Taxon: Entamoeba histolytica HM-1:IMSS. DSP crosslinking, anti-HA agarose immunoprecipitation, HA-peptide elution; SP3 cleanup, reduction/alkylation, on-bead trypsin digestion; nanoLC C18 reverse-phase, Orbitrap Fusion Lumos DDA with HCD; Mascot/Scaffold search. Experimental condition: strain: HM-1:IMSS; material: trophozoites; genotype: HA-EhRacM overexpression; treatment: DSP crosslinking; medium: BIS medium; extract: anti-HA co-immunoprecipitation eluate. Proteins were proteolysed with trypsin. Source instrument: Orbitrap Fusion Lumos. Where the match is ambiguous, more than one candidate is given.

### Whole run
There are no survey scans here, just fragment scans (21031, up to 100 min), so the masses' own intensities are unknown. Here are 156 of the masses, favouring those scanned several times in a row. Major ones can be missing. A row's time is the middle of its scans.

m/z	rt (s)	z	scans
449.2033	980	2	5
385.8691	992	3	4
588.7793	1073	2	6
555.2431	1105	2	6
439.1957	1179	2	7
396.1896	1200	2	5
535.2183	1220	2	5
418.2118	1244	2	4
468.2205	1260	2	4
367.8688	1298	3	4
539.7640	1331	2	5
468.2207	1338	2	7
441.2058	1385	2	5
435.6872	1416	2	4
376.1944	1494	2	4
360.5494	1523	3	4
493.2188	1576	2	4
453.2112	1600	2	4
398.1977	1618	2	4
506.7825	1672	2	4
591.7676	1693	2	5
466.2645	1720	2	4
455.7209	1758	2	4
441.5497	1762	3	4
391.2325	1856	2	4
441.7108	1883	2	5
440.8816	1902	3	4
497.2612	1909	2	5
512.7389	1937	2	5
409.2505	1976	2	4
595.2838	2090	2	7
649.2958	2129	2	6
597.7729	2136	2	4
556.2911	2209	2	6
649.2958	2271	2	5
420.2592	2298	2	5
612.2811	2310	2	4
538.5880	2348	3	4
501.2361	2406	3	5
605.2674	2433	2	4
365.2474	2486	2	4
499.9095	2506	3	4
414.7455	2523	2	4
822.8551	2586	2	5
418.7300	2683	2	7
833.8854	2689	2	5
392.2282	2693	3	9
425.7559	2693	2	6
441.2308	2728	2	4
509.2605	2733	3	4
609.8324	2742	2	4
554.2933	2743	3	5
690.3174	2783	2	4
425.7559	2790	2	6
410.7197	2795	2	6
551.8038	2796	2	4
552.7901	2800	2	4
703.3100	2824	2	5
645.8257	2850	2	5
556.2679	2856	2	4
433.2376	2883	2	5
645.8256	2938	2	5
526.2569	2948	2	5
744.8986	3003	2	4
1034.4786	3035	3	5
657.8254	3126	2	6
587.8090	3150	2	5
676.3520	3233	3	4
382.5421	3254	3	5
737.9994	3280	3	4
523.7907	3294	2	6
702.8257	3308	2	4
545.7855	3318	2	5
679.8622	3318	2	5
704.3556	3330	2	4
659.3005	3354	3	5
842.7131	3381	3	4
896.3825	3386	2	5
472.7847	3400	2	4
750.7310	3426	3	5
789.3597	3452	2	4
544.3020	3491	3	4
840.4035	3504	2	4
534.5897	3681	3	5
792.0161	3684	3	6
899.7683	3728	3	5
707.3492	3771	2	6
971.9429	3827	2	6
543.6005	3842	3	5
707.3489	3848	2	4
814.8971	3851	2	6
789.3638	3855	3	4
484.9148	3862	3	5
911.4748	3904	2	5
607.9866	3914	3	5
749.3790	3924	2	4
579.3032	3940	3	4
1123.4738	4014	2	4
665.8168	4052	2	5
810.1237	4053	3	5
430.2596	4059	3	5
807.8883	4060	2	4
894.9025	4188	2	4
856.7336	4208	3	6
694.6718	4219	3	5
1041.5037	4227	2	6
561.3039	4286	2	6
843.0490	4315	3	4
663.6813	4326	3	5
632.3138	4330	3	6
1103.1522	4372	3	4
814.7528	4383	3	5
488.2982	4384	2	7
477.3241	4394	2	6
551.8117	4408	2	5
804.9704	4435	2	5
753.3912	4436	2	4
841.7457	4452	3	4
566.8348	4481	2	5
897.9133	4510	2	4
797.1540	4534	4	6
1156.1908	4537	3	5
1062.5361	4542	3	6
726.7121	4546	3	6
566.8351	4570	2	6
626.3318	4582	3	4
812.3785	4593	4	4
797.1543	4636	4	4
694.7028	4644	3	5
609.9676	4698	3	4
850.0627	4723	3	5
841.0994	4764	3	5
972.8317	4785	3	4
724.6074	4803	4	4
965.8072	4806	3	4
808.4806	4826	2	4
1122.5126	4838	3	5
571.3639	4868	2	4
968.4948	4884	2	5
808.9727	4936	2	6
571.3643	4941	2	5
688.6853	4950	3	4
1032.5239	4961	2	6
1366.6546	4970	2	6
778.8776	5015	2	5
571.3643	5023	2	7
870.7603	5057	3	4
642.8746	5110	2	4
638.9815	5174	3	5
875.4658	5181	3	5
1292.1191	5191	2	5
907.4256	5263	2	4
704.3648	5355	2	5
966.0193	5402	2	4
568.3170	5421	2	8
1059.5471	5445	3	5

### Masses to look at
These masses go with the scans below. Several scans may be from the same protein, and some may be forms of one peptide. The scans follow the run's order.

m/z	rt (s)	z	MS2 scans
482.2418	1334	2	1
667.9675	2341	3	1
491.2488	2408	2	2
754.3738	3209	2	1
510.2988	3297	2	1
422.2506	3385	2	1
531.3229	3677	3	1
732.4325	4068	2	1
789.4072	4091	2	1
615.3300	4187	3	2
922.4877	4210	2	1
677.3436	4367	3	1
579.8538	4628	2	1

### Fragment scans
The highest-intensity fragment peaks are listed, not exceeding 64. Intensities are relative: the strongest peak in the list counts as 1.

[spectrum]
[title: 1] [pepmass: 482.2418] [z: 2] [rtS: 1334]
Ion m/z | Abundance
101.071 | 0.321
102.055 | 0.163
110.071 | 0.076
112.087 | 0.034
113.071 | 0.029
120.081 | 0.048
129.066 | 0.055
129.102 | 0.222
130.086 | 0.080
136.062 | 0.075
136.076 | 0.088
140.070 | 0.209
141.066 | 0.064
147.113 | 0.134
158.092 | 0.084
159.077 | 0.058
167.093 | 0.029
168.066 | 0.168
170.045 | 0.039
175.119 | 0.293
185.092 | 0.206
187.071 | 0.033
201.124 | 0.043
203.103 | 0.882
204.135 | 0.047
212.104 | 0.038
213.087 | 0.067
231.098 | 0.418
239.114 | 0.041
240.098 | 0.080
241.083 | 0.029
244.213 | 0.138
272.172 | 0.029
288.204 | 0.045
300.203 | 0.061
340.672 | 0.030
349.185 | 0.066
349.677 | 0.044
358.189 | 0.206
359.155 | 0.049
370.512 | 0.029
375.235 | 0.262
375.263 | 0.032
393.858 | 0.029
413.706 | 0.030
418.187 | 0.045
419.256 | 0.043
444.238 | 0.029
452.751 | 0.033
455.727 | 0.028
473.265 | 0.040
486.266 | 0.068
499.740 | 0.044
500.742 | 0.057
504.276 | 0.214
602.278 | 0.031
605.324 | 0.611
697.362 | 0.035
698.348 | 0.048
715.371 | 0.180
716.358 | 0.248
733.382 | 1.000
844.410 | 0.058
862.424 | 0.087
Fragment ions: imm(Q) (101.071); imm(E) (102.055); imm(R-NH3) (112.087); y1-NH3 (158.092); y1 (175.119); internal-SL (201.124); a2 (203.103); b2-H2O (213.087); b2 (231.098); y2 (288.204); y6-H2O++ (358.189); b3 (359.155); y3 (375.235); y4-H2O (486.266); y4 (504.276); y5 (605.324); y6-H2O (715.371); y6-NH3 (716.358); y6 (733.382); y7-H2O (844.410); y7 (862.424)
Peptide call: TEQTESLR - 99%
Protein: Chaperone DnaJ C-terminal domain-containing protein (EHI_121060, C4M7R0)

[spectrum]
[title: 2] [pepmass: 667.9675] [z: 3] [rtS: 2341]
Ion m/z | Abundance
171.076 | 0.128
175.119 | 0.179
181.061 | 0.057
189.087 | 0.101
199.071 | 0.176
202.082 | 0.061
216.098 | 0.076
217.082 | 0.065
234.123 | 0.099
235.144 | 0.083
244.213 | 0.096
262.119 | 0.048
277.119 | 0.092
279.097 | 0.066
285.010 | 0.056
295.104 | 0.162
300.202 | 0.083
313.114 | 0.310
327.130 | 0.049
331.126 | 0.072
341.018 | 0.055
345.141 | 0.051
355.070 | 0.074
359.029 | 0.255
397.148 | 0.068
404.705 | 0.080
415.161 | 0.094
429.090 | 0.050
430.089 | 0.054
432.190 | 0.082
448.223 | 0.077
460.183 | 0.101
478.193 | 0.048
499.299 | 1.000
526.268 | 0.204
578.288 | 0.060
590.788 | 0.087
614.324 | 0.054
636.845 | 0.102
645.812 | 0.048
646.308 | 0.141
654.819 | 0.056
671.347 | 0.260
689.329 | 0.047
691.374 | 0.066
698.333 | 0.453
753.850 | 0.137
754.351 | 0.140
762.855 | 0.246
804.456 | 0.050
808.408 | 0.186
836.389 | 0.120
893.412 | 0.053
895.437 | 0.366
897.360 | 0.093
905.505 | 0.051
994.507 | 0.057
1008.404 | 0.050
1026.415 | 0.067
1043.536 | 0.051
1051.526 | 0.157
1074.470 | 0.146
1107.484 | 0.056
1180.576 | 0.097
Fragment ions: y1 (175.119); a2 (189.087); b2-H2O (199.071); internal-SN (202.082); internal-SQ (216.098); b2 (217.082); internal-NF-CO (234.123); internal-NF (262.119); internal-FE (277.119); b3-H2O (313.114); internal-DPN (327.130); b3 (331.126); internal-ESQ (345.141); internal-SHGD (397.148); y7++ (404.705); y8++ (448.223); b4-H2O (460.183); b4 (478.193); y4 (499.299); y10++ (526.268); y11++ (590.788); y5 (614.324); y12-H2O++ (645.812); y12-NH3++ (646.308); y12++ (654.819); y6 (671.347); y13-H2O++ (689.329); y13++ (698.333); y14-H2O++ (753.850); y14-H2O++ isotope (754.351); y14++ (762.855); y7 (808.408); y15++ (836.389); y16++ (893.412); y8 (895.437); y9 (994.507); y10 (1051.526); y11 (1180.576)
Peptide call: ESNFESQEGVSHGDPNIR - 99%
Protein: Chaperone DnaJ C-terminal domain-containing protein (EHI_121060, C4M7R0)

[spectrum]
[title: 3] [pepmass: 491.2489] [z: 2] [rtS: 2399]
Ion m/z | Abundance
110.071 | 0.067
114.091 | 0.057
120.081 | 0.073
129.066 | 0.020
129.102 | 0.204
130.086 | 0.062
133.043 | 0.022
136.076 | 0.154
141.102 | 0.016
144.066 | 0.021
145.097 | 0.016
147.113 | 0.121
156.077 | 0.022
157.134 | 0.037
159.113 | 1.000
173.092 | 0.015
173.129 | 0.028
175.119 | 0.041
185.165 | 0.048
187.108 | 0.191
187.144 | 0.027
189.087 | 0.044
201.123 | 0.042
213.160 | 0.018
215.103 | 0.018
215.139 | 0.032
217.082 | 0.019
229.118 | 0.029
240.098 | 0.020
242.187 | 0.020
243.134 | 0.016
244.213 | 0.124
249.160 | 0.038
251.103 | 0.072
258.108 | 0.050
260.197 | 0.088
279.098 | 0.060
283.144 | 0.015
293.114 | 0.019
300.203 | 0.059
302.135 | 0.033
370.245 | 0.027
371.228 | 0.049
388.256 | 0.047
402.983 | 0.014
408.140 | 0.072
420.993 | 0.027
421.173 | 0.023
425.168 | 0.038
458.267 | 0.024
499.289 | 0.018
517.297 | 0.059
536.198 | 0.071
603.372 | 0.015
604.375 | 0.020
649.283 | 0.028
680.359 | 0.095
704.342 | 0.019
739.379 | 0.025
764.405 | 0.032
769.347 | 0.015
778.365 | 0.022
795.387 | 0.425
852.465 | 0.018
Fragment ions: y1-H2O (129.102); y1-NH3 (130.086); imm(Y) (136.076); y1 (147.113); a2 (159.113); b2 (187.108); internal-VD (215.103); internal-EQ-H2O (240.098); y2-H2O (242.187); internal-DY-CO (251.103); internal-EQ (258.108); y2 (260.197); internal-DY (279.098); internal-YE (293.114); b3 (302.135); y3-H2O (370.245); y3-NH3 (371.228); y3 (388.256); internal-DYE (408.140); internal-YEQ (421.173); y4-H2O (499.289); y4 (517.297); internal-DYEQ (536.198); y5 (680.359); y6-NH3 (778.365); y6 (795.387)
Peptide call: SVDYEQLK - 99%
Protein: Chaperone DnaJ C-terminal domain-containing protein (EHI_121060, C4M7R0)

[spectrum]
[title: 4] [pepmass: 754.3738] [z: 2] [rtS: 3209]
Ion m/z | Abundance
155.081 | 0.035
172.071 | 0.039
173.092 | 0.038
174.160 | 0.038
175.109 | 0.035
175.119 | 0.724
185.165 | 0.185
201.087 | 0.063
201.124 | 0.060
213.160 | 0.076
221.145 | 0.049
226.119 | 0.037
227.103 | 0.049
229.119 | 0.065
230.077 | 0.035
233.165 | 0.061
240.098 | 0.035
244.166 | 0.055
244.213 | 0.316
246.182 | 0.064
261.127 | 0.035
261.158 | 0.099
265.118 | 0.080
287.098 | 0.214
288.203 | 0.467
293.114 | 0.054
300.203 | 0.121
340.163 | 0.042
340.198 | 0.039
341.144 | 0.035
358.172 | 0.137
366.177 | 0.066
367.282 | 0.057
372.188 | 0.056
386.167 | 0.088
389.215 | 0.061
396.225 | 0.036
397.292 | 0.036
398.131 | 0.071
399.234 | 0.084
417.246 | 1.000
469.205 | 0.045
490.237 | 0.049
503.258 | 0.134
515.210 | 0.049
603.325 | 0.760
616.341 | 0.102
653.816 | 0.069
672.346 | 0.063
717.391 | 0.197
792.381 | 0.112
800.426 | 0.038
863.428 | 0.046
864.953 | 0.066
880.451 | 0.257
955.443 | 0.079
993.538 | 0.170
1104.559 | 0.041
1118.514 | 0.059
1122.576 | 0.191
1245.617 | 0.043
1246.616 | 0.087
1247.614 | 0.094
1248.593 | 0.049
Fragment ions: b3 (172.071); internal-GGD (230.077); y3 (261.158); b4 (287.098); a5 (358.172); y4-NH3 (372.188); b5 (386.167); y4 (389.215); y5 (503.258); b6 (515.210); y6 (616.341); y7 (717.391); y8-NH3 (863.428); y8 (880.451); y9 (993.538); y10-H2O (1104.559); y10 (1122.576)
Peptide call: GGGDVELYTLNQGGK - 99%
Protein: Protein kinase, putative (EHI_135190, C4M105)

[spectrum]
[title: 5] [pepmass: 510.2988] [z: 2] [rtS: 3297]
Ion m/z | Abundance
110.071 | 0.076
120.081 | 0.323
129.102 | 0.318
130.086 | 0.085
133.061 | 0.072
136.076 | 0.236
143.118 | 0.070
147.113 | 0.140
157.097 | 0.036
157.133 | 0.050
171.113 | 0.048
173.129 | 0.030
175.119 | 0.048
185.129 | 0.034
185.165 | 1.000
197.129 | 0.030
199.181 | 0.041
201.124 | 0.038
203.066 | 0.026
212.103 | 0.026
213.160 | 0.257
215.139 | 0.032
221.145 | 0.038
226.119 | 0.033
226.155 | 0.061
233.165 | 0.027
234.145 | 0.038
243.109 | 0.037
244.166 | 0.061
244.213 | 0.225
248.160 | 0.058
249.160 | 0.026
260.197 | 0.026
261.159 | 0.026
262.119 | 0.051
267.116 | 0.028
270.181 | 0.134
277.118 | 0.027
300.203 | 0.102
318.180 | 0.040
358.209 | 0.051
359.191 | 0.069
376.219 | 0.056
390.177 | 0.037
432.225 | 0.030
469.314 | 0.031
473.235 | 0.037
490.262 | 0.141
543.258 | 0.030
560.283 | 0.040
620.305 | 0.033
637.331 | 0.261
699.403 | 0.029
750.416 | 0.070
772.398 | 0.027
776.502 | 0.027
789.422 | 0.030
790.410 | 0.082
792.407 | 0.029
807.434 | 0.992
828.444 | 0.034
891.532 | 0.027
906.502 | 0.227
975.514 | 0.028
Fragment ions: imm(F) (120.081); y1-H2O (129.102); y1-NH3 (130.086); internal-GL-CO (143.118); y1 (147.113); internal-VG (157.097); internal-GL (171.113); a2 (185.165); b2 (213.160); internal-LF-CO (233.165); internal-NQ (243.109); y2 (248.160); internal-LF (261.159); internal-FN (262.119); b3 (270.181); internal-GLF (318.180); y3-H2O (358.209); y3-NH3 (359.191); y3 (376.219); internal-FNQ (390.177); internal-GLFN (432.225); y4-NH3 (473.235); y4 (490.262); y5-NH3 (620.305); y5 (637.331); y6 (750.416); y7-H2O (789.422); y7-NH3 (790.410); y7 (807.434); y8 (906.502)
Peptide call: IVGLFNQTK - 99%
Protein: Chaperone DnaJ C-terminal domain-containing protein (EHI_121060, C4M7R0)

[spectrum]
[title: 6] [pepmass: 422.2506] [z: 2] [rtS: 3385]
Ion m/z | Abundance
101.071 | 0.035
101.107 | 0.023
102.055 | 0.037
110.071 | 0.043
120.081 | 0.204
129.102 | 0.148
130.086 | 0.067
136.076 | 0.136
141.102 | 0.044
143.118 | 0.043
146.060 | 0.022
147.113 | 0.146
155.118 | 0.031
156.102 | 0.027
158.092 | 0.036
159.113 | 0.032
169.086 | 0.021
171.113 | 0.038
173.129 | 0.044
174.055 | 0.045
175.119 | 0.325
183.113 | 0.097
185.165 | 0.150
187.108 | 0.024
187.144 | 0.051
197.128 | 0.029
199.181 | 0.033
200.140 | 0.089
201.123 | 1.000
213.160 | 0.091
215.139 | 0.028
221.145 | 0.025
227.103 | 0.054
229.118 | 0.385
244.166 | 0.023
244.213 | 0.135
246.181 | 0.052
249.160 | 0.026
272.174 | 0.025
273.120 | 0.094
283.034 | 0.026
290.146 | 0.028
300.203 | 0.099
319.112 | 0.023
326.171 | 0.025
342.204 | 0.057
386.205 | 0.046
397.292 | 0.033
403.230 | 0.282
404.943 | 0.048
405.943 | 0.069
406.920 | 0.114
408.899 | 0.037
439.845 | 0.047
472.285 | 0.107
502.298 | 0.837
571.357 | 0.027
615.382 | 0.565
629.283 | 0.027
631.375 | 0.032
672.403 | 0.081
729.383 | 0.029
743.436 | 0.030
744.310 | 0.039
Fragment ions: y1-NH3 (158.092); y1 (175.119); internal-IV-CO (185.165); a2 (201.123); internal-IV (213.160); b2 (229.118); y2-NH3 (273.120); y2 (290.146); b3 (342.204); y3-NH3 (386.205); y3 (403.230); y4 (502.298); y5 (615.382)
Peptide call: DLIVIDR - 98%
Protein: Chaperone DnaJ C-terminal domain-containing protein (EHI_121060, C4M7R0)

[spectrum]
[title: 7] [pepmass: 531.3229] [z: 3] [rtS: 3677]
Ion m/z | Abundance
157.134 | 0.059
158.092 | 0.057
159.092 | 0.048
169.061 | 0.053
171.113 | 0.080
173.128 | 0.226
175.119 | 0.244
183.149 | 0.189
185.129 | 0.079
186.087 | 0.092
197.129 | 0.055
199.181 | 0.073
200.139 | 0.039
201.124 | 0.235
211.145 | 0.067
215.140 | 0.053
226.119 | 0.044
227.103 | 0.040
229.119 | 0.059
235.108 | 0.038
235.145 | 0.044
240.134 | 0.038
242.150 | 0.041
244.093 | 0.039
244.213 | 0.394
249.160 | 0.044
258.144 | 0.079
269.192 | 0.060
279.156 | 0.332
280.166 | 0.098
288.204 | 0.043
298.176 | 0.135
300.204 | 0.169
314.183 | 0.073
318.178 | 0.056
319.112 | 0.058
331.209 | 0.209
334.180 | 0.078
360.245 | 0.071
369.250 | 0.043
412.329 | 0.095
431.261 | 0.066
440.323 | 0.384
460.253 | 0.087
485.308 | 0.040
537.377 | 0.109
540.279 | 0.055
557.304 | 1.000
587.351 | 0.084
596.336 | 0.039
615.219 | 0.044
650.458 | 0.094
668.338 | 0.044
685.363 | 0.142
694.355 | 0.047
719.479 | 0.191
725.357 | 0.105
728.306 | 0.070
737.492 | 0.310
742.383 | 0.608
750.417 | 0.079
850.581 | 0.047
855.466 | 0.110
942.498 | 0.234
Fragment ions: y1-NH3 (158.092); internal-IG (171.113); internal-IS-CO (173.128); y1 (175.119); internal-PI-CO (183.149); internal-GQ (186.087); internal-VP (197.129); internal-IS (201.124); internal-PI (211.145); internal-QP (226.119); internal-PE (227.103); internal-SIG-H2O (240.134); internal-SIG (258.144); b5++ (269.192); y5++ (279.156); internal-PIS-H2O (280.166); internal-PIS (298.176); y3-NH3 (314.183); y3 (331.209); y6-H2O++ (334.180); b7-H2O++ (360.245); b7++ (369.250); a4 (412.329); b4 (440.323); y4 (460.253); b5 (537.377); y5-NH3 (540.279); y5 (557.304); internal-PISIGQ (596.336); b6 (650.458); y6-NH3 (668.338); y6 (685.363); b7-H2O (719.479); y7-NH3 (725.357); b7 (737.492); y7 (742.383); b8 (850.581); y8 (855.466); y9 (942.498)
Peptide call: KIVVPISIGQPEGVR - 99%
Protein: Chaperone DnaJ C-terminal domain-containing protein (EHI_121060, C4M7R0)
Probable second peptide in the scan: HDM[Oxidation]QSLLYGVIGNK, 3+, precursor 530.94. Ions: y3 (318.178); y4 (431.261); y6 (587.351); b5 (615.219); b6 (728.306); y7 (750.417)

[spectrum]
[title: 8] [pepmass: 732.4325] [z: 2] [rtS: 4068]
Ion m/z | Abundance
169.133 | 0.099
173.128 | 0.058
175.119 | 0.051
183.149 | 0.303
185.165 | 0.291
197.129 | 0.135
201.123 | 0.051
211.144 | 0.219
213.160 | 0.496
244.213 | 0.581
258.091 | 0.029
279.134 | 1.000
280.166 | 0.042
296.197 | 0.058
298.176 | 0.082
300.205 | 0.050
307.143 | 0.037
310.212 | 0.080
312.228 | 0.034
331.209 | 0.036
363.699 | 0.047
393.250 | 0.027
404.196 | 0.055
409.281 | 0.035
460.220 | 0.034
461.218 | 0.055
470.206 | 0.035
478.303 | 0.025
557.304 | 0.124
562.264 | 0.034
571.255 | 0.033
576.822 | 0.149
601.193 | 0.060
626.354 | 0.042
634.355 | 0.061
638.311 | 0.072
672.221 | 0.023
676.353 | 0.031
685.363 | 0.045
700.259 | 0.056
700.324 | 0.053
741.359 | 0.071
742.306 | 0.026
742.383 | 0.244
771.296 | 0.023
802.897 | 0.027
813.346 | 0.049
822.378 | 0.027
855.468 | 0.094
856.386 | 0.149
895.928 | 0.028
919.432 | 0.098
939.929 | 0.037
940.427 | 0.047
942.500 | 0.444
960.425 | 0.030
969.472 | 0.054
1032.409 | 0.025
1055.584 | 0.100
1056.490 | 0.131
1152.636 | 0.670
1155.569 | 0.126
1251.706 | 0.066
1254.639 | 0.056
Relative to scan 7, this peptide measures about 128.10 Da lighter. The peaks in common include that scan's y1, y3, y5, y6, y7, y8 and y9. Moved by the same mass: scan 7's b4 to 312.228 (b3 here), b5 to 409.281 (b4 here).
Fragment ions: y1 (175.119); a2 (185.165); b2 (213.160); internal-PIS-H2O (280.166); internal-VVP (296.197); internal-PIS (298.176); internal-VPI (310.212); b3 (312.228); y3 (331.209); b4 (409.281); y5 (557.304); y11++ (576.822); y12++ (626.354); y6 (685.363); y7 (742.383); y8 (855.468); y9 (942.500); y10 (1055.584); y11 (1152.636); y12 (1251.706)
Peptide call: IVVPISIGQPEGVR - 99%
Protein: Chaperone DnaJ C-terminal domain-containing protein (EHI_121060, C4M7R0)

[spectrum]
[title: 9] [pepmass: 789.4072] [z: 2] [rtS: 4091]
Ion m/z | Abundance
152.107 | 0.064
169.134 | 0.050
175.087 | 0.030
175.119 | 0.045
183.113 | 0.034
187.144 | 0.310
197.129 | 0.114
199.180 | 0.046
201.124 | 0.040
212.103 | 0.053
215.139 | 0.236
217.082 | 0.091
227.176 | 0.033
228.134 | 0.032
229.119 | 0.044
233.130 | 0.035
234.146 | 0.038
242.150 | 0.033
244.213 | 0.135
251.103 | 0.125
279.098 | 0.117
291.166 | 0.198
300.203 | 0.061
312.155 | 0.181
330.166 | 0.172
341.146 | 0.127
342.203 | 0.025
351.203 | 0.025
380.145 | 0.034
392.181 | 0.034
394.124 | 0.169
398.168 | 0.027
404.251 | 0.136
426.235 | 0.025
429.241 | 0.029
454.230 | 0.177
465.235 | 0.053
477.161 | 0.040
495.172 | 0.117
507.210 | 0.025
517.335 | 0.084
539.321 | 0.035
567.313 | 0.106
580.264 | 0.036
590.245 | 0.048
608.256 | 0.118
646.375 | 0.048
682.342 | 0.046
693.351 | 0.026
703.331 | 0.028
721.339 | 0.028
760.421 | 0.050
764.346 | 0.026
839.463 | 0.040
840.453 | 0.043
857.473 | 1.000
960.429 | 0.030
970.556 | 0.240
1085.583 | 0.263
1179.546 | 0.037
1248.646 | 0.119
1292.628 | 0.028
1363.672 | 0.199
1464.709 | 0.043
Fragment ions: a2 (187.144); b2-H2O (197.129); internal-LI-CO (199.180); internal-DL-CO (201.124); internal-PN (212.103); b2 (215.139); internal-TD (217.082); internal-LI (227.176); internal-DL (229.119); y2 (234.146); internal-DY-CO (251.103); internal-DY (279.098); y3 (291.166); b3-H2O (312.155); b3 (330.166); internal-PNE (341.146); internal-TDY (380.145); internal-YDL (392.181); internal-DYD (394.124); y4 (404.251); y8++ (429.241); internal-LPNE (454.230); internal-TDYD (495.172); internal-DYDL (507.210); y5 (517.335); internal-PNELI (567.313); a5 (580.264); b5-H2O (590.245); b5 (608.256); y6 (646.375); y12++ (682.342); b6-H2O (703.331); b6 (721.339); y7 (760.421); y8-H2O (839.463); y8-NH3 (840.453); y8 (857.473); y9 (970.556); y10 (1085.583); y11 (1248.646); y12 (1363.672); y13 (1464.709)
Peptide call: LTDYDLPNELIGSK - 99%
Protein: Protein kinase, putative (EHI_135190, C4M105)

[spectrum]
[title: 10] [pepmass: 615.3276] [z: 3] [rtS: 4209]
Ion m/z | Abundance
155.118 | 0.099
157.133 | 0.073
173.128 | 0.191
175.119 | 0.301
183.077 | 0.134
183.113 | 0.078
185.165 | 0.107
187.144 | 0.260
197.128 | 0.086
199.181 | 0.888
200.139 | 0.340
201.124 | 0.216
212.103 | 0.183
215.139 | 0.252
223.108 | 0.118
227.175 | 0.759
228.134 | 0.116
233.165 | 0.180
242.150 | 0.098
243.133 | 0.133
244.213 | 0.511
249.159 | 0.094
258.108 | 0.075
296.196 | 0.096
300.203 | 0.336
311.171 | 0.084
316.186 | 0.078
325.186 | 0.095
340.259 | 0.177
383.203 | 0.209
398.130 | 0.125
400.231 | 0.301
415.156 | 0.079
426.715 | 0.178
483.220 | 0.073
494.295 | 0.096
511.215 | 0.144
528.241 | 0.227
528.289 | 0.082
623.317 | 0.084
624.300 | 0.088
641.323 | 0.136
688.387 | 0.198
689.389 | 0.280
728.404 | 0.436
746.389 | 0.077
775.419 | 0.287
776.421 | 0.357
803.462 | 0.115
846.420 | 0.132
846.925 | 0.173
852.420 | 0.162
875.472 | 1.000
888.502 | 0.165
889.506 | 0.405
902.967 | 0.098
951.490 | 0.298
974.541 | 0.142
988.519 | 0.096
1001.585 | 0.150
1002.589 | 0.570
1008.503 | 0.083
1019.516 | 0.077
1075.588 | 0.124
Fragment ions: y1 (175.119); y3-NH3 (383.203); b4-NH3 (398.130); y3 (400.231); b4 (415.156); b5-NH3 (511.215); b5 (528.241); y4 (528.289); b6-H2O (623.317); b6-NH3 (624.300); b6 (641.323); y6 (728.404); b8-H2O (852.420); y7 (875.472); b9-H2O (951.490); y8 (974.541); y9 (1075.588)
Peptide call: QGNDIIQTVFISQPQR - 99%
Protein: Chaperone DnaJ C-terminal domain-containing protein (EHI_121060, C4M7R0)
Probable second peptide in the scan: LIILSPETLTK, 2+, precursor 614.38. Ions: b2 (227.175); b3 (340.259); y6 (688.387); y7 (775.419); y8 (888.502); y9 (1001.585)

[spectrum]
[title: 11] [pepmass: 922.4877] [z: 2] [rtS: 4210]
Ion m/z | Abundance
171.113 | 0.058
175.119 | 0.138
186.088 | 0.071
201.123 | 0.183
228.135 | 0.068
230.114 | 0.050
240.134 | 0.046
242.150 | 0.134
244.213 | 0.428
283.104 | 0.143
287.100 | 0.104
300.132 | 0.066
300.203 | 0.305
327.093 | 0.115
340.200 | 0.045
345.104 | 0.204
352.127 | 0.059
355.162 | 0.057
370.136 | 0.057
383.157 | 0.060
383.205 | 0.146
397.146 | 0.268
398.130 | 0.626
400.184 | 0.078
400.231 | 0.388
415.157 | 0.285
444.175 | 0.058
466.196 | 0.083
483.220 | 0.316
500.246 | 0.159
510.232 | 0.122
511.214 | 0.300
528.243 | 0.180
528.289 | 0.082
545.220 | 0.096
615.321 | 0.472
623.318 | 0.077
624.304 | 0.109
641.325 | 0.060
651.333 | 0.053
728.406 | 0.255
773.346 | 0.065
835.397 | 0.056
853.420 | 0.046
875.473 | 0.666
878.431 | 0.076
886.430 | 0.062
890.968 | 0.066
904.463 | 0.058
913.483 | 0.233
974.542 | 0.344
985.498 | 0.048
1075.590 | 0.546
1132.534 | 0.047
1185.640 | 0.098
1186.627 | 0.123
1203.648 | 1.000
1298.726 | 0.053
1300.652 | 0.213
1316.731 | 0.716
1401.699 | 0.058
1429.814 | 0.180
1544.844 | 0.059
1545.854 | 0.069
Same neutral mass as scan 10, at another charge and at about the same time. Recurring here: scan 10's b6, y1, y3, y4, y6, y7, y8 and y9.
Fragment ions: y1 (175.119); b2 (186.088); internal-TV (201.123); internal-QT (230.114); internal-IQ (242.150); b3-NH3 (283.104); internal-GND (287.100); b3 (300.132); y3-NH3 (383.205); b4-H2O (397.146); b4-NH3 (398.130); internal-GNDI (400.184); y3 (400.231); b4 (415.157); a5 (500.246); b5-H2O (510.232); b5-NH3 (511.214); b5 (528.243); y4 (528.289); y5 (615.321); b6-H2O (623.318); b6-NH3 (624.304); b6 (641.325); y6 (728.406); y7 (875.473); precursor-H2O++ (913.483); y8 (974.542); y9 (1075.590); y10-H2O (1185.640); y10-NH3 (1186.627); y10 (1203.648); y11-H2O (1298.726); y11 (1316.731); y12 (1429.814); y13 (1544.844); y13 isotope (1545.854)
Peptide call: QGNDIIQTVFISQPQR - 99%
Protein: Chaperone DnaJ C-terminal domain-containing protein (EHI_121060, C4M7R0)

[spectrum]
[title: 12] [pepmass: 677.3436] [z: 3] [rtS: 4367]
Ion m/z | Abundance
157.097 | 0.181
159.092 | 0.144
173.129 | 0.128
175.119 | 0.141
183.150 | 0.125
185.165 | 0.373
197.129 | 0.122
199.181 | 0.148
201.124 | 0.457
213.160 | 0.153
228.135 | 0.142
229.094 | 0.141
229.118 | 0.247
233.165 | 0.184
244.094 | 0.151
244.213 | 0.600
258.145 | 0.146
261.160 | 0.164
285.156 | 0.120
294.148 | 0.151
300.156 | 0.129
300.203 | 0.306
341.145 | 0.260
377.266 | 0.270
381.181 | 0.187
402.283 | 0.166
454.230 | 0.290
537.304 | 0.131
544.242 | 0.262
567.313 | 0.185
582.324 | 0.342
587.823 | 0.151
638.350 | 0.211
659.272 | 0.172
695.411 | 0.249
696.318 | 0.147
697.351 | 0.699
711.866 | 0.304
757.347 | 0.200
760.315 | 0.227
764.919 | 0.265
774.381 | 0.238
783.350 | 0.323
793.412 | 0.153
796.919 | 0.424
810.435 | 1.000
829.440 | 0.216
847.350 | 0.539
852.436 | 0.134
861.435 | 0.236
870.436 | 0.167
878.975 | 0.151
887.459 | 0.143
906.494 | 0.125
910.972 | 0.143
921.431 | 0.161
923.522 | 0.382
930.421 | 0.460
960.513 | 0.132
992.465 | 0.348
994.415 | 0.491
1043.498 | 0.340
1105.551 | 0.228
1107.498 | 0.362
Fragment ions: a2 (201.124); b2 (229.118); y2 (294.148); internal-PEN (341.145); y3 (381.181); internal-PENI (454.230); y4 (544.242); internal-PENII (567.313); y5 (659.272); y6-CH4SO (696.318); b6 (697.351); y6 (760.315); y7-CH4SO (783.350); b7-NH3 (793.412); b7 (810.435); y7 (847.350); b8-NH3 (906.494); b8 (923.522); y8-CH4SO (930.421); y8 (994.415); y9-CH4SO (1043.498); y9 (1107.498)
Peptide call: DIKPENIIIFSTDYSM[Oxidation]K - 99%
Protein: Protein kinase, putative (EHI_135190, C4M105)
Probable second peptide in the scan: GVQADLVQLIASDDSDVRK, 3+, precursor 677.02. Ions: b2 (157.097); b3 (285.156); y3 (402.283); y8 (921.431); y9 (992.465); y10 (1105.551)

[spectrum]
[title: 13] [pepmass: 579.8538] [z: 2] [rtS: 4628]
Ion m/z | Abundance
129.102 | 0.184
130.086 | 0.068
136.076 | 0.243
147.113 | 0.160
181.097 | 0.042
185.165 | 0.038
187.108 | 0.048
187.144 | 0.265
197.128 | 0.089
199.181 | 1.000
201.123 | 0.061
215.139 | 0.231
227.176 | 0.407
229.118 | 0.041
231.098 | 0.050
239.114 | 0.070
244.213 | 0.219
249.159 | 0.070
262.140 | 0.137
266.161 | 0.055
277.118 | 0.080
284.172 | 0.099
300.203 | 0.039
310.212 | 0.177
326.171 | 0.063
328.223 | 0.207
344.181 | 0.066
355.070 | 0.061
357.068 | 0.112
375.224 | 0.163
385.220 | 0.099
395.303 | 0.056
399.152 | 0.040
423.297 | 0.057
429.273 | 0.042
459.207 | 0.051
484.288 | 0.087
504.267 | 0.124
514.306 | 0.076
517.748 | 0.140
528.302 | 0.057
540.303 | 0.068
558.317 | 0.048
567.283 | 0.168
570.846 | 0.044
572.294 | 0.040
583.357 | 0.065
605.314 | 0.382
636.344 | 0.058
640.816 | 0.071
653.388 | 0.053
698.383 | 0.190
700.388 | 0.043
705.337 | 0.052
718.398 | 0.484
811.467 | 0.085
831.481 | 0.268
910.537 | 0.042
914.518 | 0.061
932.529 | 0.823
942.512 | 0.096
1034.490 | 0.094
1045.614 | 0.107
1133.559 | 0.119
Fragment ions: y1-H2O (129.102); y1-NH3 (130.086); y1 (147.113); internal-LT-CO (187.144); internal-LT-H2O (197.128); a2 (199.181); internal-LD-CO (201.123); internal-LT (215.139); b2 (227.176); internal-LD (229.118); internal-TE (231.098); y2 (262.140); b3-H2O (310.212); internal-LTE-H2O (326.171); b3 (328.223); internal-LTE (344.181); y3 (375.224); b4-H2O (423.297); internal-TLLT (429.273); internal-TELD (459.207); y4 (504.267); y9-H2O++ (514.306); precursor-H2O++ (570.846); y5 (605.314); y6-H2O (700.388); y6 (718.398); y7 (831.481); y8-H2O (914.518); y8 (932.529); y9 (1045.614)
Peptide call: LLTLLTELDK - 99%
Protein: Chaperone DnaJ C-terminal domain-containing protein (EHI_121060, C4M7R0)
Probable second peptide in the scan: LKHEQPDDAVFEVIDVVTHK, 4+, precursor 580.56. Ions: y2 (284.172); y3 (385.220); y4 (484.288); y5 (583.357); b5 (636.344); y6 (698.383); y7 (811.467); y8 (910.537); b9 (1034.490); b10 (1133.559)

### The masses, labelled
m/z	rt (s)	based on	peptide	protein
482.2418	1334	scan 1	TEQTESLR	Chaperone DnaJ C-terminal domain-containing protein (C4M7R0)
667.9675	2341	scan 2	ESNFESQEGVSHGDPNIR	Chaperone DnaJ C-terminal domain-containing protein (C4M7R0)
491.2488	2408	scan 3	SVDYEQLK	Chaperone DnaJ C-terminal domain-containing protein (C4M7R0)
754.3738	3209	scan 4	GGGDVELYTLNQGGK	Protein kinase, putative (C4M105)
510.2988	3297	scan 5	IVGLFNQTK	Chaperone DnaJ C-terminal domain-containing protein (C4M7R0)
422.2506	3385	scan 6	DLIVIDR	Chaperone DnaJ C-terminal domain-containing protein (C4M7R0)
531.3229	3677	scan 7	KIVVPISIGQPEGVR	Chaperone DnaJ C-terminal domain-containing protein (C4M7R0)
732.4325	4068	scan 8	IVVPISIGQPEGVR	Chaperone DnaJ C-terminal domain-containing protein (C4M7R0)
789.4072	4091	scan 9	LTDYDLPNELIGSK	Protein kinase, putative (C4M105)
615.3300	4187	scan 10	QGNDIIQTVFISQPQR	Chaperone DnaJ C-terminal domain-containing protein (C4M7R0)
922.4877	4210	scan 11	QGNDIIQTVFISQPQR	Chaperone DnaJ C-terminal domain-containing protein (C4M7R0)
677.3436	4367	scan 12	DIKPENIIIFSTDYSM[Oxidation]K	Protein kinase, putative (C4M105)
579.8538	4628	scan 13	LLTLLTELDK	Chaperone DnaJ C-terminal domain-containing protein (C4M7R0)

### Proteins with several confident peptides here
- Scans 1, 2, 3, 5, 6, 7, 8, 10, 11 and 13: 9 peptides of Chaperone DnaJ C-terminal domain-containing protein (EHI_121060, C4M7R0). These scans cover residues 20-28, 157-166, 301-318, 398-405, 580-594, 610-624 and 626-641 of its 695 residues.
- Scans 4, 9 and 12: 3 peptides of Protein kinase, putative (EHI_135190, C4M105). These scans cover residues 181-195, 683-699 and 704-717 of its 895 residues.